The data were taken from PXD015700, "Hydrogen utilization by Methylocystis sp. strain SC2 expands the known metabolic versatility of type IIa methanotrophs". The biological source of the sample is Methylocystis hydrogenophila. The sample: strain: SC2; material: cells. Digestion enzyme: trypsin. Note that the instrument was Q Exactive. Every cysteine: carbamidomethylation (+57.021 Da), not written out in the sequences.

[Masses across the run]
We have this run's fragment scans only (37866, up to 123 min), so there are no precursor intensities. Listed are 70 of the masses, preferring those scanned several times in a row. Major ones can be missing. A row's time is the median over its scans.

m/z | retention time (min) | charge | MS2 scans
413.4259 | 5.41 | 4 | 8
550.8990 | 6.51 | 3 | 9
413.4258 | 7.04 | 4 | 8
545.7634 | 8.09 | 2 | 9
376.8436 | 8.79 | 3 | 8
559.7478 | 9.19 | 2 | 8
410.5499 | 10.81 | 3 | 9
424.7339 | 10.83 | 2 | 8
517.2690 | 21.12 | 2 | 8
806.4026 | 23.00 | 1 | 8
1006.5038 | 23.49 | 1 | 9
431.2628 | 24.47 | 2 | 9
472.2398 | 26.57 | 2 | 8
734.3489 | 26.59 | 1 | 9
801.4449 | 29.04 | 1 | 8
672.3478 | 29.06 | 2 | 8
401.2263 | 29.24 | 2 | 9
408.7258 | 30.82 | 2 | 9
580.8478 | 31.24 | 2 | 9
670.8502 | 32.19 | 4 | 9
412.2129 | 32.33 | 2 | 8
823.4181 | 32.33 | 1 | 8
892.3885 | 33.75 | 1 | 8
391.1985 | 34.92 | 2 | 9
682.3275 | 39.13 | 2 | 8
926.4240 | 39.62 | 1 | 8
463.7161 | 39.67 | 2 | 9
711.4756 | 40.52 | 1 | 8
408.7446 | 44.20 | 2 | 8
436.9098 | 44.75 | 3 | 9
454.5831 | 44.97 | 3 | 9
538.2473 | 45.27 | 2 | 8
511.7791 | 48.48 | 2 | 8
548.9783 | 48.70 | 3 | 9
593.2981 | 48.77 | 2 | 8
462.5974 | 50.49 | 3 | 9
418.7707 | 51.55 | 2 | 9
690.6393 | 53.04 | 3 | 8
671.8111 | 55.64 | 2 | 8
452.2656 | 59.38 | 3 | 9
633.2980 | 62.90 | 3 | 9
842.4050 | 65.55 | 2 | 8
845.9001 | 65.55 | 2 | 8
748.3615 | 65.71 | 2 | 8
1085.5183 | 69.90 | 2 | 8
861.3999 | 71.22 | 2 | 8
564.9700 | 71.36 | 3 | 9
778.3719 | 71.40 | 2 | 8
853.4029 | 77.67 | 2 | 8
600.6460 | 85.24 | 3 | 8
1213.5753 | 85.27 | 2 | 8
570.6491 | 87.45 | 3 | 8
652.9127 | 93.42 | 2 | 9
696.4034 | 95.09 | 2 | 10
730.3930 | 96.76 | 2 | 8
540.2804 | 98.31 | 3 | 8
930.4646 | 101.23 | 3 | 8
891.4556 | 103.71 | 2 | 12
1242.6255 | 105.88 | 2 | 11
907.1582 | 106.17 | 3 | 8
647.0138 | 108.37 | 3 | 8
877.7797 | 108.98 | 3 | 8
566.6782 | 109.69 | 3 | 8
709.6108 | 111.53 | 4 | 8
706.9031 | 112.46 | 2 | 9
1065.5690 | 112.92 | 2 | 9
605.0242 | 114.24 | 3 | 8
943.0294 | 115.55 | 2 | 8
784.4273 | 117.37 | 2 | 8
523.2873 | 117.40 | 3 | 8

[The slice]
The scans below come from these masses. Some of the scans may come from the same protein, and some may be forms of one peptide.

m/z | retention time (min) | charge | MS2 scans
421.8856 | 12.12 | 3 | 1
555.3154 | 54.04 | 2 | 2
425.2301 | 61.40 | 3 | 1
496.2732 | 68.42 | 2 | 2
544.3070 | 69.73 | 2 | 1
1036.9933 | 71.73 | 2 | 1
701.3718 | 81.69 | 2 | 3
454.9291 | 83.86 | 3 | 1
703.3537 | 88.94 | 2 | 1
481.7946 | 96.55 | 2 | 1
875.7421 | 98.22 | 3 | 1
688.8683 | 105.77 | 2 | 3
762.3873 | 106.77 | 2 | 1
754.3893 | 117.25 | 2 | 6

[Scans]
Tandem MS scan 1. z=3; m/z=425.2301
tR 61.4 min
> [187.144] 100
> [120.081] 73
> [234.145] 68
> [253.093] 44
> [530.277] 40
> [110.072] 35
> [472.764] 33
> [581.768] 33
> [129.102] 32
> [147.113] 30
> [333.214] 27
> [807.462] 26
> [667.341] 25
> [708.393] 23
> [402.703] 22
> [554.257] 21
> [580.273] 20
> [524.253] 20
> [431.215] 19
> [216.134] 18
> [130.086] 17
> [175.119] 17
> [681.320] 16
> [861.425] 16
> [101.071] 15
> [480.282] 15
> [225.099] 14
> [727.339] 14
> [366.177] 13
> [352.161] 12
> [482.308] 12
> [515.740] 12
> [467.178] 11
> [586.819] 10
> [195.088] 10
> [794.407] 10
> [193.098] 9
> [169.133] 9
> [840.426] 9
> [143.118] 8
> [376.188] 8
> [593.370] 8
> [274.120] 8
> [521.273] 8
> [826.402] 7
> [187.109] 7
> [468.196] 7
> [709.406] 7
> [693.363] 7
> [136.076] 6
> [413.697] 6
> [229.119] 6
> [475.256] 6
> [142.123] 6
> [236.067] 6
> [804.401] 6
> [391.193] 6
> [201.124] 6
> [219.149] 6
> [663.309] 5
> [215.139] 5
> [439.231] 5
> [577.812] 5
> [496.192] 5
Annotated peaks: none
Rank 1: no confident match

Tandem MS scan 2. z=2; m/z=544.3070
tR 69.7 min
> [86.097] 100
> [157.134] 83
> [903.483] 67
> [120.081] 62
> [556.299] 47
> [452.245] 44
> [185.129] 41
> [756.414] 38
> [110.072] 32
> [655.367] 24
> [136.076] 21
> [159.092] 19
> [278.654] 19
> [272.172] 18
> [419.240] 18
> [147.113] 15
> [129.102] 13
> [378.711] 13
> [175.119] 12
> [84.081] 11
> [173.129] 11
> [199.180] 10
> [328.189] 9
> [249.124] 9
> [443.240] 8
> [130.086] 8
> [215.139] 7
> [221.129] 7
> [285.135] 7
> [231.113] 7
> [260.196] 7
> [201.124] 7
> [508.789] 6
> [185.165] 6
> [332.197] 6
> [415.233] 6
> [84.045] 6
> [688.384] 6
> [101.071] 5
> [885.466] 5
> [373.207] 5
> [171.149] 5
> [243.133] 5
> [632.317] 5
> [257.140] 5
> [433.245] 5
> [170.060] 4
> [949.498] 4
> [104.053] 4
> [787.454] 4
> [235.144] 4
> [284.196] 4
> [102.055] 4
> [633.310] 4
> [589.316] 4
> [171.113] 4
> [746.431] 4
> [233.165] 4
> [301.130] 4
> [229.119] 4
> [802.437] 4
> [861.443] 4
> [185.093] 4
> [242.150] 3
Annotated peaks:
y(1) 175.119
y(2) 272.172
y(3) 419.240
y(4) 556.299
y(4)++ 278.654
y(5) 655.367
y(5)++ 328.189
y(6) 756.414
y(6)++ 378.711
y(7) 903.483
y(7)++ 452.245
y(8)++ 508.789
b(2) 185.129
b(3) 332.197
b(4) 433.245
y(7)-H2O 885.466
y(7)-H2O++ 443.240
b(4)-H2O 415.233
a(2) 157.134
internal-TV-CO 173.129
internal-TV 201.124
internal-FT-CO 221.129
internal-FT-H2O 231.113
internal-FT 249.124
internal-HF-CO 257.140
internal-HF 285.135
immonium L/I 86.097
immonium H 110.072
immonium F 120.081
Rank 1: AIFTVHFPR
Estimated probability: 0.99
From: DUF2628 domain-containing protein (F7D13_13755, A0ABX6EKY4, Methylocystis rosea)

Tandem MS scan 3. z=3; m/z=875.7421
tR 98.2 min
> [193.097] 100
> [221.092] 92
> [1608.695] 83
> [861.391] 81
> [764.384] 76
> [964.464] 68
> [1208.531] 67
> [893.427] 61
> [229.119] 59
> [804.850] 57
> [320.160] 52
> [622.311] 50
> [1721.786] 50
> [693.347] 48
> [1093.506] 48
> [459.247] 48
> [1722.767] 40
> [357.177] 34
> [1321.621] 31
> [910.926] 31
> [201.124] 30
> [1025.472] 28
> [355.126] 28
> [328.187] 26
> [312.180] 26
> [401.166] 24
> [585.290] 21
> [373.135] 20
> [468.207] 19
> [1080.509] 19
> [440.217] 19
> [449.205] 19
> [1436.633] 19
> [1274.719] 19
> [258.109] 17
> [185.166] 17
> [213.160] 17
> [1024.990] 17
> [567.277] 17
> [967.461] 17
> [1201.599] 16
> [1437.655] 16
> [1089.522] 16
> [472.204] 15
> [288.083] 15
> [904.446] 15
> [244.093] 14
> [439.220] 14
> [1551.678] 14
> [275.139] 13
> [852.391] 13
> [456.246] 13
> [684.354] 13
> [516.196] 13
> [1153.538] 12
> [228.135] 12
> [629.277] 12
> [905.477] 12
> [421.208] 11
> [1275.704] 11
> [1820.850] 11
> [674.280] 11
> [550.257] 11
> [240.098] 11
Annotated peaks:
y(2) 312.180
y(3) 459.247
y(4) 622.311
y(5) 693.347
y(6) 764.384
y(7) 893.427
y(8) 964.464
y(9) 1093.506
y(10) 1208.531
y(11) 1321.621
y(12) 1436.633
y(13) 1551.678
y(14) 1608.695
y(14)++ 804.850
y(15) 1721.786
y(15)++ 861.391
y(16) 1820.850
y(16)++ 910.926
y(17)++ 967.461
y(18)++ 1024.990
y(20)++ 1153.538
b(2) 221.092
b(3) 320.160
b(4) 449.205
b(8) 904.446
y(15)-H2O++ 852.391
y(19)-NH3++ 1080.509
b(6)-H2O 674.280
a(2) 193.097
a(4) 421.208
internal-LV-CO 185.166
internal-VE-CO 201.124
internal-LV 213.160
internal-VE 229.119
internal-EQ-H2O 240.098
internal-QD 244.093
internal-EQ 258.109
internal-GDD 288.083
internal-DLV 328.187
internal-EQD-H2O 355.126
internal-VEQ 357.177
internal-EQD 373.135
internal-IGDD 401.166
internal-QDLV 456.246
internal-VEQD 472.204
Rank 1: GYVEQDLVIGDDLDEAEAAYFHR
Estimated probability: 0.99
From: DUF2628 domain-containing protein (F7D13_13755, A0ABX6EKY4, Methylocystis rosea)

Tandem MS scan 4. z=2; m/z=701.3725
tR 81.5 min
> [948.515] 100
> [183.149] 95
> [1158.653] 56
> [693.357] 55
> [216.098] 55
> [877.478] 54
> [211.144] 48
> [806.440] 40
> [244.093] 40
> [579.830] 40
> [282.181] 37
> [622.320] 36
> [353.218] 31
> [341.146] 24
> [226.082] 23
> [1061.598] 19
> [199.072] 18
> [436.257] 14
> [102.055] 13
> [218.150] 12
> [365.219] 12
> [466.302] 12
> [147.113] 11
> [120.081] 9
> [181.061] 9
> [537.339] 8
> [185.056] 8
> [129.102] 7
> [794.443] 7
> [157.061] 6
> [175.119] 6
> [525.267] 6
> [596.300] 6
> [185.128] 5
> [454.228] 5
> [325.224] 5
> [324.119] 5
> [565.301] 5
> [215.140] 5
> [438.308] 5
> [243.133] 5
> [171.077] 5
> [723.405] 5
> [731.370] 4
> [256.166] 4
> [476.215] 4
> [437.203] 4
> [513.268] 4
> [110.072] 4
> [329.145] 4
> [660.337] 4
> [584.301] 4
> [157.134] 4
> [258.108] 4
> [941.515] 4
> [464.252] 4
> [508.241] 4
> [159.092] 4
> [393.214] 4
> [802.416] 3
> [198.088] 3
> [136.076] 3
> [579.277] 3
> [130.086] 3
Annotated peaks:
y(1) 147.113
y(2) 218.150
y(3) 365.219
y(4) 436.257
y(5) 565.301
y(6) 622.320
y(7) 693.357
y(8) 806.440
y(9) 877.478
y(10) 948.515
y(11) 1061.598
y(12) 1158.653
y(12)++ 579.830
b(2) 244.093
b(3) 341.146
b(4) 454.228
b(5) 525.267
b(6) 596.300
y(1)-H2O 129.102
y(1)-NH3 130.086
b(2)-H2O 226.082
b(3)-NH3 324.119
b(4)-NH3 437.203
b(5)-NH3 508.241
b(6)-NH3 579.277
a(2) 216.098
internal-IA-CO 157.134
internal-PI-CO 183.149
internal-IA 185.128
internal-PI 211.144
internal-IAA 256.166
internal-AGE 258.108
internal-PIA 282.181
internal-AGEA 329.145
internal-PIAA 353.218
internal-PIAAL 466.302
internal-PIAALA 537.339
immonium E 102.055
immonium F 120.081
Rank 1: NEPIAALAGEAFAK
Estimated probability: 0.99
From: Uncharacterized protein (F7D13_06245, A0ABX6EGX5, Methylocystis rosea)

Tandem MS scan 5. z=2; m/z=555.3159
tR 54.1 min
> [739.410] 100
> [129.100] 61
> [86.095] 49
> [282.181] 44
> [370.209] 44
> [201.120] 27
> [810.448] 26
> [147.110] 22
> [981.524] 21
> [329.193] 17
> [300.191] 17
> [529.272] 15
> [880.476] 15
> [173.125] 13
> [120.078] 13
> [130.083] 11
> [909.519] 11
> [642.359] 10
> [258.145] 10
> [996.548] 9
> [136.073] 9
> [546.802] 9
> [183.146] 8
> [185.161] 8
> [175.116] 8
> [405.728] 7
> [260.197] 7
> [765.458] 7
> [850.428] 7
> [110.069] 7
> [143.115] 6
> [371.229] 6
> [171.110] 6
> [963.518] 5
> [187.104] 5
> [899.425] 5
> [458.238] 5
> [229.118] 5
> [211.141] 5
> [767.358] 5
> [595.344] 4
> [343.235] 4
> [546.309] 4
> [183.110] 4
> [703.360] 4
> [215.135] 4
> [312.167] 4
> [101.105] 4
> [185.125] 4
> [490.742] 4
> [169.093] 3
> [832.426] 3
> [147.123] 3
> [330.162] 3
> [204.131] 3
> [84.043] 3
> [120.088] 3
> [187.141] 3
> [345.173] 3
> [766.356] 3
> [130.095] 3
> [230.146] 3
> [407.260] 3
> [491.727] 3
Annotated peaks:
y(1) 175.116
y(3) 329.193
y(4) 458.238
y(5) 529.272
y(6) 642.359
y(7) 739.410
y(7)++ 370.209
y(8) 810.448
y(8)++ 405.728
y(9) 909.519
y(10) 996.548
b(3) 300.191
b(4) 371.229
y(3)-NH3 312.167
b(2)-H2O 183.110
b(3)-H2O 282.181
a(4) 343.235
precursor-H2O++ 546.309
precursor-NH3++ 546.802
internal-SVA 258.145
immonium L/I 86.095
Rank 1: ISVAPLAEPGR
Estimated probability: 0.90
From: S9 family peptidase (F7D13_04190, A0ABX6EF02, Methylocystis rosea)

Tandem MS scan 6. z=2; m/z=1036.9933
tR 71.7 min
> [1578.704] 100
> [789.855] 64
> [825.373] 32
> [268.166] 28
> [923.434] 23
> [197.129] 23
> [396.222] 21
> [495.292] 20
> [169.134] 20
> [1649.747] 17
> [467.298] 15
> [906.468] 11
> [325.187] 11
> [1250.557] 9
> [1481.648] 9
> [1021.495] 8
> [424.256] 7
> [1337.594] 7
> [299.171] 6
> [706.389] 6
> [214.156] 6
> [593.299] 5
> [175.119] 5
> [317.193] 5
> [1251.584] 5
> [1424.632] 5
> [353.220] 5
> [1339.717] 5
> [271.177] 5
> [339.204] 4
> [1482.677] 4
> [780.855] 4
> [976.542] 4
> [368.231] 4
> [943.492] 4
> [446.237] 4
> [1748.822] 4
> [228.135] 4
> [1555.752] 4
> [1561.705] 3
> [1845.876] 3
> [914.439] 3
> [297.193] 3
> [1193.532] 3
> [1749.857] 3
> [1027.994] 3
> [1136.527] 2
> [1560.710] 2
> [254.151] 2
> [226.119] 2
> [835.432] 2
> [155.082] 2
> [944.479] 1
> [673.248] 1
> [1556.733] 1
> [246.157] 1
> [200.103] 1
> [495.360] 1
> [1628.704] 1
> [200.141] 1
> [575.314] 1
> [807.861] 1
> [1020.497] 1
Annotated peaks: none
Rank 1: unassigned

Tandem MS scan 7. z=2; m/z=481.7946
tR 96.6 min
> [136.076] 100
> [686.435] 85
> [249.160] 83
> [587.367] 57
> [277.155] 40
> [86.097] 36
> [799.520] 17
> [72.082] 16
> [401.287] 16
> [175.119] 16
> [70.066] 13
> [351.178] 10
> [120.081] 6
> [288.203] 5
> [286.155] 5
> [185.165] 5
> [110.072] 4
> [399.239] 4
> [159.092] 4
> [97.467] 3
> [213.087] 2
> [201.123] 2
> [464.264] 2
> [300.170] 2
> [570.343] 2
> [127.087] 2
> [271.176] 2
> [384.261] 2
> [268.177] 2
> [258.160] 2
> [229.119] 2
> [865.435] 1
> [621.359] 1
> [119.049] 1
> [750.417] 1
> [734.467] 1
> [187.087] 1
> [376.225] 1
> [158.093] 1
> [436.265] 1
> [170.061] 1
Annotated peaks:
y(1) 175.119
y(2) 288.203
y(3) 401.287
y(4) 587.367
y(5) 686.435
y(6) 799.520
b(2) 277.155
b(3) 376.225
y(1)-NH3 158.093
y(2)-NH3 271.176
y(3)-NH3 384.261
y(4)-NH3 570.343
a(2) 249.160
internal-VW-CO 258.160
internal-VW 286.155
internal-WL 300.170
internal-LVW 399.239
immonium V 72.082
immonium L/I 86.097
immonium Y 136.076
immonium W 159.092
Rank 1: YLVWLLR
Estimated probability: 0.99
From: S9 family peptidase (F7D13_04190, A0ABX6EF02, Methylocystis rosea)

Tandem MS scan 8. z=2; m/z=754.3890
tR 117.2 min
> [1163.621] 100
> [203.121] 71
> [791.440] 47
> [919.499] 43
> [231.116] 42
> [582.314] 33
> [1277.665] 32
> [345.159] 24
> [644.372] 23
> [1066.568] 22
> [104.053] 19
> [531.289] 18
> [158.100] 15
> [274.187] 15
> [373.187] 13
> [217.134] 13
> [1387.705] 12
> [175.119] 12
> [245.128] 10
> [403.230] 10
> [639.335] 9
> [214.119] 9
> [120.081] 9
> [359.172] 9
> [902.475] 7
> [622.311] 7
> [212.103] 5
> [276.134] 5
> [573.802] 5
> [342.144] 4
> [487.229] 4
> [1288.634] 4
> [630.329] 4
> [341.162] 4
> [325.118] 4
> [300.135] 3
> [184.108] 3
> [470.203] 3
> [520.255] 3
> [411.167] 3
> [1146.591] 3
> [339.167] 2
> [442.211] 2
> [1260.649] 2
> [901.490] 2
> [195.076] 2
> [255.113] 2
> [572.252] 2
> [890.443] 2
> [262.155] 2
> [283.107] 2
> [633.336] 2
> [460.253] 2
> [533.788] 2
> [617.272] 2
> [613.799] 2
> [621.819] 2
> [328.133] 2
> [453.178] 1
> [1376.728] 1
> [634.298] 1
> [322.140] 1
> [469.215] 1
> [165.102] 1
Annotated peaks:
y(1) 175.119
y(2) 274.187
y(3) 403.230
y(4) 531.289
y(5) 644.372
y(6) 791.440
y(7) 919.499
y(7)++ 460.253
y(8) 1066.568
y(8)++ 533.788
y(9) 1163.621
y(9)++ 582.314
y(10) 1277.665
y(10)++ 639.335
y(11) 1376.728
b(2) 231.116
b(3) 345.159
b(4) 442.211
y(7)-H2O 901.490
y(7)-NH3 902.475
y(9)-NH3 1146.591
y(9)-NH3++ 573.802
y(10)-H2O++ 630.329
b(3)-NH3 328.133
b(5)-NH3 572.252
a(2) 203.121
internal-NP-CO 184.108
internal-NP 212.103
internal-VN 214.119
internal-PF-CO 217.134
internal-PF 245.128
internal-FQ 276.134
internal-NPF 359.172
internal-PFQ 373.187
internal-NPFQ 487.229
internal-PFQF 520.255
internal-PFQFL 633.336
immonium M 104.053
immonium F 120.081
Rank 1: MVNPFQFLQEVR
Estimated probability: 0.99
From: Protein translocase subunit SecE (secE, A0A3G8MAY3, Methylocystis rosea)

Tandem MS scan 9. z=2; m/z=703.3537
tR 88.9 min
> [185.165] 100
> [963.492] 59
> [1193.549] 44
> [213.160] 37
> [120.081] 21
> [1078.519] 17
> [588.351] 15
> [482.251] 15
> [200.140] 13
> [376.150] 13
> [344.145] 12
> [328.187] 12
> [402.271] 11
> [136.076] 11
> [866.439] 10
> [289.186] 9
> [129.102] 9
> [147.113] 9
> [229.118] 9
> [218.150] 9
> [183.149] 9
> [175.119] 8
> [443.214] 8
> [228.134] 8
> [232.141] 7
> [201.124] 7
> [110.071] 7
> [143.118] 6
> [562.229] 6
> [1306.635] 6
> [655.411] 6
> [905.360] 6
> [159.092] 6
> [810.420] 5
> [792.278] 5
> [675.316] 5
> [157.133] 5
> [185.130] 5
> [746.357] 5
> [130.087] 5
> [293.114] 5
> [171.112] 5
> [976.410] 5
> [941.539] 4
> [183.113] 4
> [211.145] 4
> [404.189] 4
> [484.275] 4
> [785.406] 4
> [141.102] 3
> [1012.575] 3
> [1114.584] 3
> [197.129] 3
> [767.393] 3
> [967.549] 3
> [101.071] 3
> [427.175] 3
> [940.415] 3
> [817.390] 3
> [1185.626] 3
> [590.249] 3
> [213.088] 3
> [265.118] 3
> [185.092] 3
Annotated peaks:
y(1) 147.113
y(2) 218.150
y(3) 289.186
y(4) 402.271
y(5) 588.351
y(7) 866.439
y(8) 963.492
y(8)++ 482.251
y(9) 1078.519
y(10) 1193.549
y(11) 1306.635
b(2) 213.160
b(3) 328.187
b(4) 443.214
y(1)-H2O 129.102
y(1)-NH3 130.087
y(2)-H2O 200.140
y(2)-NH3 201.124
a(2) 185.165
internal-LA-CO 157.133
internal-DP-CO 185.092
internal-LA 185.130
internal-DP 213.088
internal-LD 229.118
internal-LDD 344.145
internal-DPY 376.150
internal-PYDW 562.229
internal-PYDWL 675.316
immonium Y 136.076
immonium W 159.092
Rank 1: VLDDPYDWLAAK
Estimated probability: 0.99
From: S9 family peptidase (F7D13_04190, A0ABX6EF02, Methylocystis rosea)

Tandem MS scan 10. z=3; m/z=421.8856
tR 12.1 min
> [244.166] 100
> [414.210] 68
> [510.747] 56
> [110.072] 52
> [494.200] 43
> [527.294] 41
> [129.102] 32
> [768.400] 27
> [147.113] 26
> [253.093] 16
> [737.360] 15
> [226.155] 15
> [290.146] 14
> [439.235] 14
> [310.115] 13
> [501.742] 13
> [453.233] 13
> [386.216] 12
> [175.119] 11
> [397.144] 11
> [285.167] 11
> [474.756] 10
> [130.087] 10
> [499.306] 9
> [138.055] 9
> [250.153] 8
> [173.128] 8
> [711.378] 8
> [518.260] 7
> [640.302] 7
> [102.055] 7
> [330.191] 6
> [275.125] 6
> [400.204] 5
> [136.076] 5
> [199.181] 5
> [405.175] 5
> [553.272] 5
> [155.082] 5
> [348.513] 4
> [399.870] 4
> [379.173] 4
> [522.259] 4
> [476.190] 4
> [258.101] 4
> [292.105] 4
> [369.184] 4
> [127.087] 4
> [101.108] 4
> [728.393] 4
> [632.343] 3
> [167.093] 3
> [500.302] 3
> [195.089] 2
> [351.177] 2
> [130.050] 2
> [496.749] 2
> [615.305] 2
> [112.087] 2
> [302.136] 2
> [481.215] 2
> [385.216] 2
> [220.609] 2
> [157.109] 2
Annotated peaks:
y(1) 147.113
y(2) 244.166
y(5) 553.272
y(6) 640.302
y(7) 737.360
y(7)++ 369.184
b(2) 285.167
b(3) 414.210
b(4) 527.294
b(6) 711.378
b(7) 768.400
b(8)++ 453.233
b(9)++ 510.747
y(1)-H2O 129.102
y(1)-NH3 130.087
y(2)-H2O 226.155
b(9)-H2O++ 501.742
a(3) 386.216
internal-GH-CO 167.093
internal-GH 195.089
internal-HD 253.093
internal-GHD 310.115
internal-PSGH 379.173
internal-SGHD 397.144
internal-PSGHD 494.200
immonium K 101.108
immonium E 102.055
immonium H 110.072
immonium R-NH3 112.087
Rank 1: RQEIPSGHDPK
Estimated probability: 0.99
From: S9 family peptidase (F7D13_04190, A0ABX6EF02, Methylocystis rosea)

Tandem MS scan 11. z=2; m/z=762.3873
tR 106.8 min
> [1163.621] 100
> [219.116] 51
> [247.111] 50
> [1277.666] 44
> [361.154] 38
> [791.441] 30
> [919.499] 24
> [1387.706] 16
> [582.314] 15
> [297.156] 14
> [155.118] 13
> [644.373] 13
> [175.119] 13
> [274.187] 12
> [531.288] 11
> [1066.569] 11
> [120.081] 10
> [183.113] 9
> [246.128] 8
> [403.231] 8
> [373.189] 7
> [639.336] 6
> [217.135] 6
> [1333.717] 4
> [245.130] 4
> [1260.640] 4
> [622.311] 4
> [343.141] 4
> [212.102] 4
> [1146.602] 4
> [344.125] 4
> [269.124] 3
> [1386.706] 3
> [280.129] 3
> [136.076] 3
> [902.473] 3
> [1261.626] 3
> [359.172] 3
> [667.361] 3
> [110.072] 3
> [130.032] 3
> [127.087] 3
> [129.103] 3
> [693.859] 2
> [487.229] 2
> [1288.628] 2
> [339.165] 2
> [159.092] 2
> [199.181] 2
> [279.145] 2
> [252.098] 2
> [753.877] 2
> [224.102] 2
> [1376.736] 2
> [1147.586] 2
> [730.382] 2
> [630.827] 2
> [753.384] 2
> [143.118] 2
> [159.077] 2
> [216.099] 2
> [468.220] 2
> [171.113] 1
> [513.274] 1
Compared with scan 8, the neutral mass is about 16.00 Da heavier. The peaks in common include scan 8's y(6), y(7), y(8), y(9), y(9)++, y(10), y(10)++ and y(11). Shifted by that mass: that scan's b(2) to 247.111, b(3) to 361.154.
Annotated peaks:
y(1) 175.119
y(2) 274.187
y(3) 403.231
y(4) 531.288
y(5) 644.373
y(6) 791.441
y(7) 919.499
y(8) 1066.569
y(9) 1163.621
y(9)++ 582.314
y(10) 1277.666
y(10)++ 639.336
y(11) 1376.736
b(2) 247.111
b(3) 361.154
y(4)-H2O 513.274
y(7)-NH3 902.473
y(9)-NH3 1146.602
y(10)-NH3 1260.640
y(10)-NH3++ 630.827
b(2)-CH4SO 183.113
b(3)-CH4SO 297.156
b(3)-H2O 343.141
b(3)-NH3 344.125
a(2) 219.116
precursor-H2O++ 753.384
precursor-NH3++ 753.877
internal-NP 212.102
internal-PF-CO 217.135
internal-PF 245.130
internal-NPF 359.172
internal-PFQ 373.189
internal-NPFQ 487.229
immonium F 120.081
Rank 1: M(+15.99)VNPFQFLQEVR
Estimated probability: 0.99
From: Protein translocase subunit SecE (secE, A0A3G8MAY3, Methylocystis rosea)

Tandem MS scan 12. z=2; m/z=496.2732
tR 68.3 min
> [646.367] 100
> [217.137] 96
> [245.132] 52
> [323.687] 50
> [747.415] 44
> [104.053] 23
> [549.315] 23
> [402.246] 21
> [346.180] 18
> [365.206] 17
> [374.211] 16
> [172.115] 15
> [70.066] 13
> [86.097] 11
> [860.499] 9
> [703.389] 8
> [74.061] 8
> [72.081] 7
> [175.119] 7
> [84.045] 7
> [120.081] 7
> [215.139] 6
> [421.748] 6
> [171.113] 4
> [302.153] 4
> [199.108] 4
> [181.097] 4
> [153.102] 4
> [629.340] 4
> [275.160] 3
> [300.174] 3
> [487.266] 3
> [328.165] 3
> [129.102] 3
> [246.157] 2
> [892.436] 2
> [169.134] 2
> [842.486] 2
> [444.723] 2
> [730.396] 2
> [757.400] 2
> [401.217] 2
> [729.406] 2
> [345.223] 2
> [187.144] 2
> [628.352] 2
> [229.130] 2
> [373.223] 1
Annotated peaks:
y(1) 175.119
y(2) 246.157
y(3) 345.223
y(4) 402.246
y(5) 549.315
y(5)++ 275.160
y(6) 646.367
y(6)++ 323.687
y(7) 747.415
y(7)++ 374.211
y(8) 860.499
b(2) 245.132
b(3) 346.180
y(2)-NH3 229.130
y(6)-NH3 629.340
y(7)-H2O 729.406
y(7)-H2O++ 365.206
y(8)-H2O 842.486
y(8)-H2O++ 421.748
b(3)-H2O 328.165
a(2) 217.137
precursor-H2O++ 487.266
internal-VA 171.113
internal-TP-H2O 181.097
internal-LT-CO 187.144
internal-TP 199.108
internal-LT 215.139
internal-PFGV 401.217
immonium P 70.066
immonium V 72.081
immonium T 74.061
immonium L/I 86.097
immonium M 104.053
immonium F 120.081
Rank 1: MLTPFGVAR
Estimated probability: 0.99
From: Uncharacterized protein (F7D13_06245, A0ABX6EGX5, Methylocystis rosea)

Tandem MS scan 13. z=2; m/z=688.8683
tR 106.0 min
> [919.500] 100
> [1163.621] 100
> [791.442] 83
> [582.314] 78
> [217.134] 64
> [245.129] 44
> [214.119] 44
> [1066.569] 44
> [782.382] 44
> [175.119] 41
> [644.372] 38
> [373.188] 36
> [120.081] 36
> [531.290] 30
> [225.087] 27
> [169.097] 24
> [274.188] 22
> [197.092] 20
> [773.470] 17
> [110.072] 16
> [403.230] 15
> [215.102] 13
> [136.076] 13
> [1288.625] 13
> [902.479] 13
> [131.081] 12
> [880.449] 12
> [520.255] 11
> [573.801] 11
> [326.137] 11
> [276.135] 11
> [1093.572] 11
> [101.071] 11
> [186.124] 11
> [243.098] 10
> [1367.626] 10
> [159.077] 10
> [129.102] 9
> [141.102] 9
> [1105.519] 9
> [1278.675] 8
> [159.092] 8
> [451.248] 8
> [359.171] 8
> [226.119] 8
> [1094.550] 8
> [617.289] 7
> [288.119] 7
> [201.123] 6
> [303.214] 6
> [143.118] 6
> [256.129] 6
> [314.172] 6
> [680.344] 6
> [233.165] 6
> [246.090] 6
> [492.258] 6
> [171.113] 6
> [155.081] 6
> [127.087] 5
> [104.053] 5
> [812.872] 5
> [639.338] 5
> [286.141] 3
Against scan 8, the neutral mass is about 131.04 Da lighter. Recurring here: that scan's y(4), y(5), y(6), y(7), y(8), y(9), y(9)++ and y(10)++. Moved by the same mass: that scan's b(3) to 214.119 (b(2) here).
Annotated peaks:
y(1) 175.119
y(2) 274.188
y(3) 403.230
y(4) 531.290
y(5) 644.372
y(6) 791.442
y(7) 919.500
y(8) 1066.569
y(9) 1163.621
y(9)++ 582.314
y(10)++ 639.338
b(2) 214.119
y(7)-NH3 902.479
y(7)-H2O++ 451.248
y(9)-NH3++ 573.801
b(2)-NH3 197.092
a(2) 186.124
internal-PF-CO 217.134
internal-PF 245.129
internal-FQ 276.135
internal-NPF 359.171
internal-PFQ 373.188
internal-PFQF 520.255
immonium Q 101.071
immonium F 120.081
Rank 1: VNPFQFLQEVR
Estimated probability: 0.99
From: Protein translocase subunit SecE (secE, A0A3G8MAY3, Methylocystis rosea)

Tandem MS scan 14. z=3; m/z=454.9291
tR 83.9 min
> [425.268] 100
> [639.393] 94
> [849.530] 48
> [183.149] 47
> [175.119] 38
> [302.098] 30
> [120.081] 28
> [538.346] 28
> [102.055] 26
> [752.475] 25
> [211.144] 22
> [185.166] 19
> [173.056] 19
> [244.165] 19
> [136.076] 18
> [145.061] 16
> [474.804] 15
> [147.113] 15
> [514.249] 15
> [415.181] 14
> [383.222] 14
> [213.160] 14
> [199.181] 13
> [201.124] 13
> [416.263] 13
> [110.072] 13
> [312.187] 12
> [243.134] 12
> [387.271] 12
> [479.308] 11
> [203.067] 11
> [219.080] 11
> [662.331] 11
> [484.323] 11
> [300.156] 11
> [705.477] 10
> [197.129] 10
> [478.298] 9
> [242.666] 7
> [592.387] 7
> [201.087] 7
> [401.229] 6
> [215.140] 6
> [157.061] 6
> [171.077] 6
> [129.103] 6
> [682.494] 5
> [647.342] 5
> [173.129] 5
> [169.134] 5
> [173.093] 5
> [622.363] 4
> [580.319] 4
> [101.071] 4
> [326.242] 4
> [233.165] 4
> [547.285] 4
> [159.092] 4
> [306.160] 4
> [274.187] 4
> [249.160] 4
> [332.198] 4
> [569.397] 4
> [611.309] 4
Annotated peaks:
y(1) 175.119
y(4) 538.346
y(5) 639.393
y(6) 752.475
y(7) 849.530
y(8)++ 474.804
b(2) 173.056
b(3) 302.098
b(4) 415.181
b(5) 514.249
b(6) 611.309
y(5)-NH3 622.363
y(7)-H2O++ 416.263
a(2) 145.061
internal-VP-CO 169.134
internal-PI-CO 183.149
internal-IV-CO 185.166
internal-VP 197.129
internal-PI 211.144
internal-IV 213.160
internal-IT 215.140
internal-EI 243.134
internal-GEI 300.156
immonium E 102.055
immonium H 110.072
Rank 1: DGEIVPITLLHR
Estimated probability: 0.99
From: S9 family peptidase (F7D13_04190, A0ABX6EF02, Methylocystis rosea)

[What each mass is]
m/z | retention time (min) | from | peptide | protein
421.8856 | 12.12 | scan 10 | RQEIPSGHDPK | S9 family peptidase (A0ABX6EF02)
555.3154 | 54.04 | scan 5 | ISVAPLAEPGR | S9 family peptidase (A0ABX6EF02)
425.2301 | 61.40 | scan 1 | unknown | -
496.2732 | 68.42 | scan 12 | MLTPFGVAR | Uncharacterized protein (A0ABX6EGX5)
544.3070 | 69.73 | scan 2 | AIFTVHFPR | DUF2628 domain-containing protein (A0ABX6EKY4)
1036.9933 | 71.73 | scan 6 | unknown | -
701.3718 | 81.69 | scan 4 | NEPIAALAGEAFAK | Uncharacterized protein (A0ABX6EGX5)
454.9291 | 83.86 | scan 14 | DGEIVPITLLHR | S9 family peptidase (A0ABX6EF02)
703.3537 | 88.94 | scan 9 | VLDDPYDWLAAK | S9 family peptidase (A0ABX6EF02)
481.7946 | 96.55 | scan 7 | YLVWLLR | S9 family peptidase (A0ABX6EF02)
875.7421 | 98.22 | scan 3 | GYVEQDLVIGDDLDEAEAAYFHR | DUF2628 domain-containing protein (A0ABX6EKY4)
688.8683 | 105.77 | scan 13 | VNPFQFLQEVR | secE
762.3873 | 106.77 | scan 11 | M(+15.99)VNPFQFLQEVR | secE
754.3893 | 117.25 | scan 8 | MVNPFQFLQEVR | secE

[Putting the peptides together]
- Scans 2 and 3: 2 peptides of DUF2628 domain-containing protein (F7D13_13755, A0ABX6EKY4, Methylocystis rosea). These scans cover residues 2-10 and 101-123 of its 140 residues.
- Scans 4 and 12: 2 peptides of Uncharacterized protein (F7D13_06245, A0ABX6EGX5, Methylocystis rosea). These scans cover residues 10-23 and 33-41 of its 172 residues.
- Scans 5, 7, 9, 10 and 14: 5 peptides of S9 family peptidase (F7D13_04190, A0ABX6EF02, Methylocystis rosea). These scans cover residues 37-48, 320-330, 354-360, 430-440 and 453-464 of its 720 residues.
- Scans 8, 11 and 13: 2 peptides of Protein translocase subunit SecE (secE, A0A3G8MAY3, Methylocystis rosea). These scans cover residues 1-12 of its 63 residues.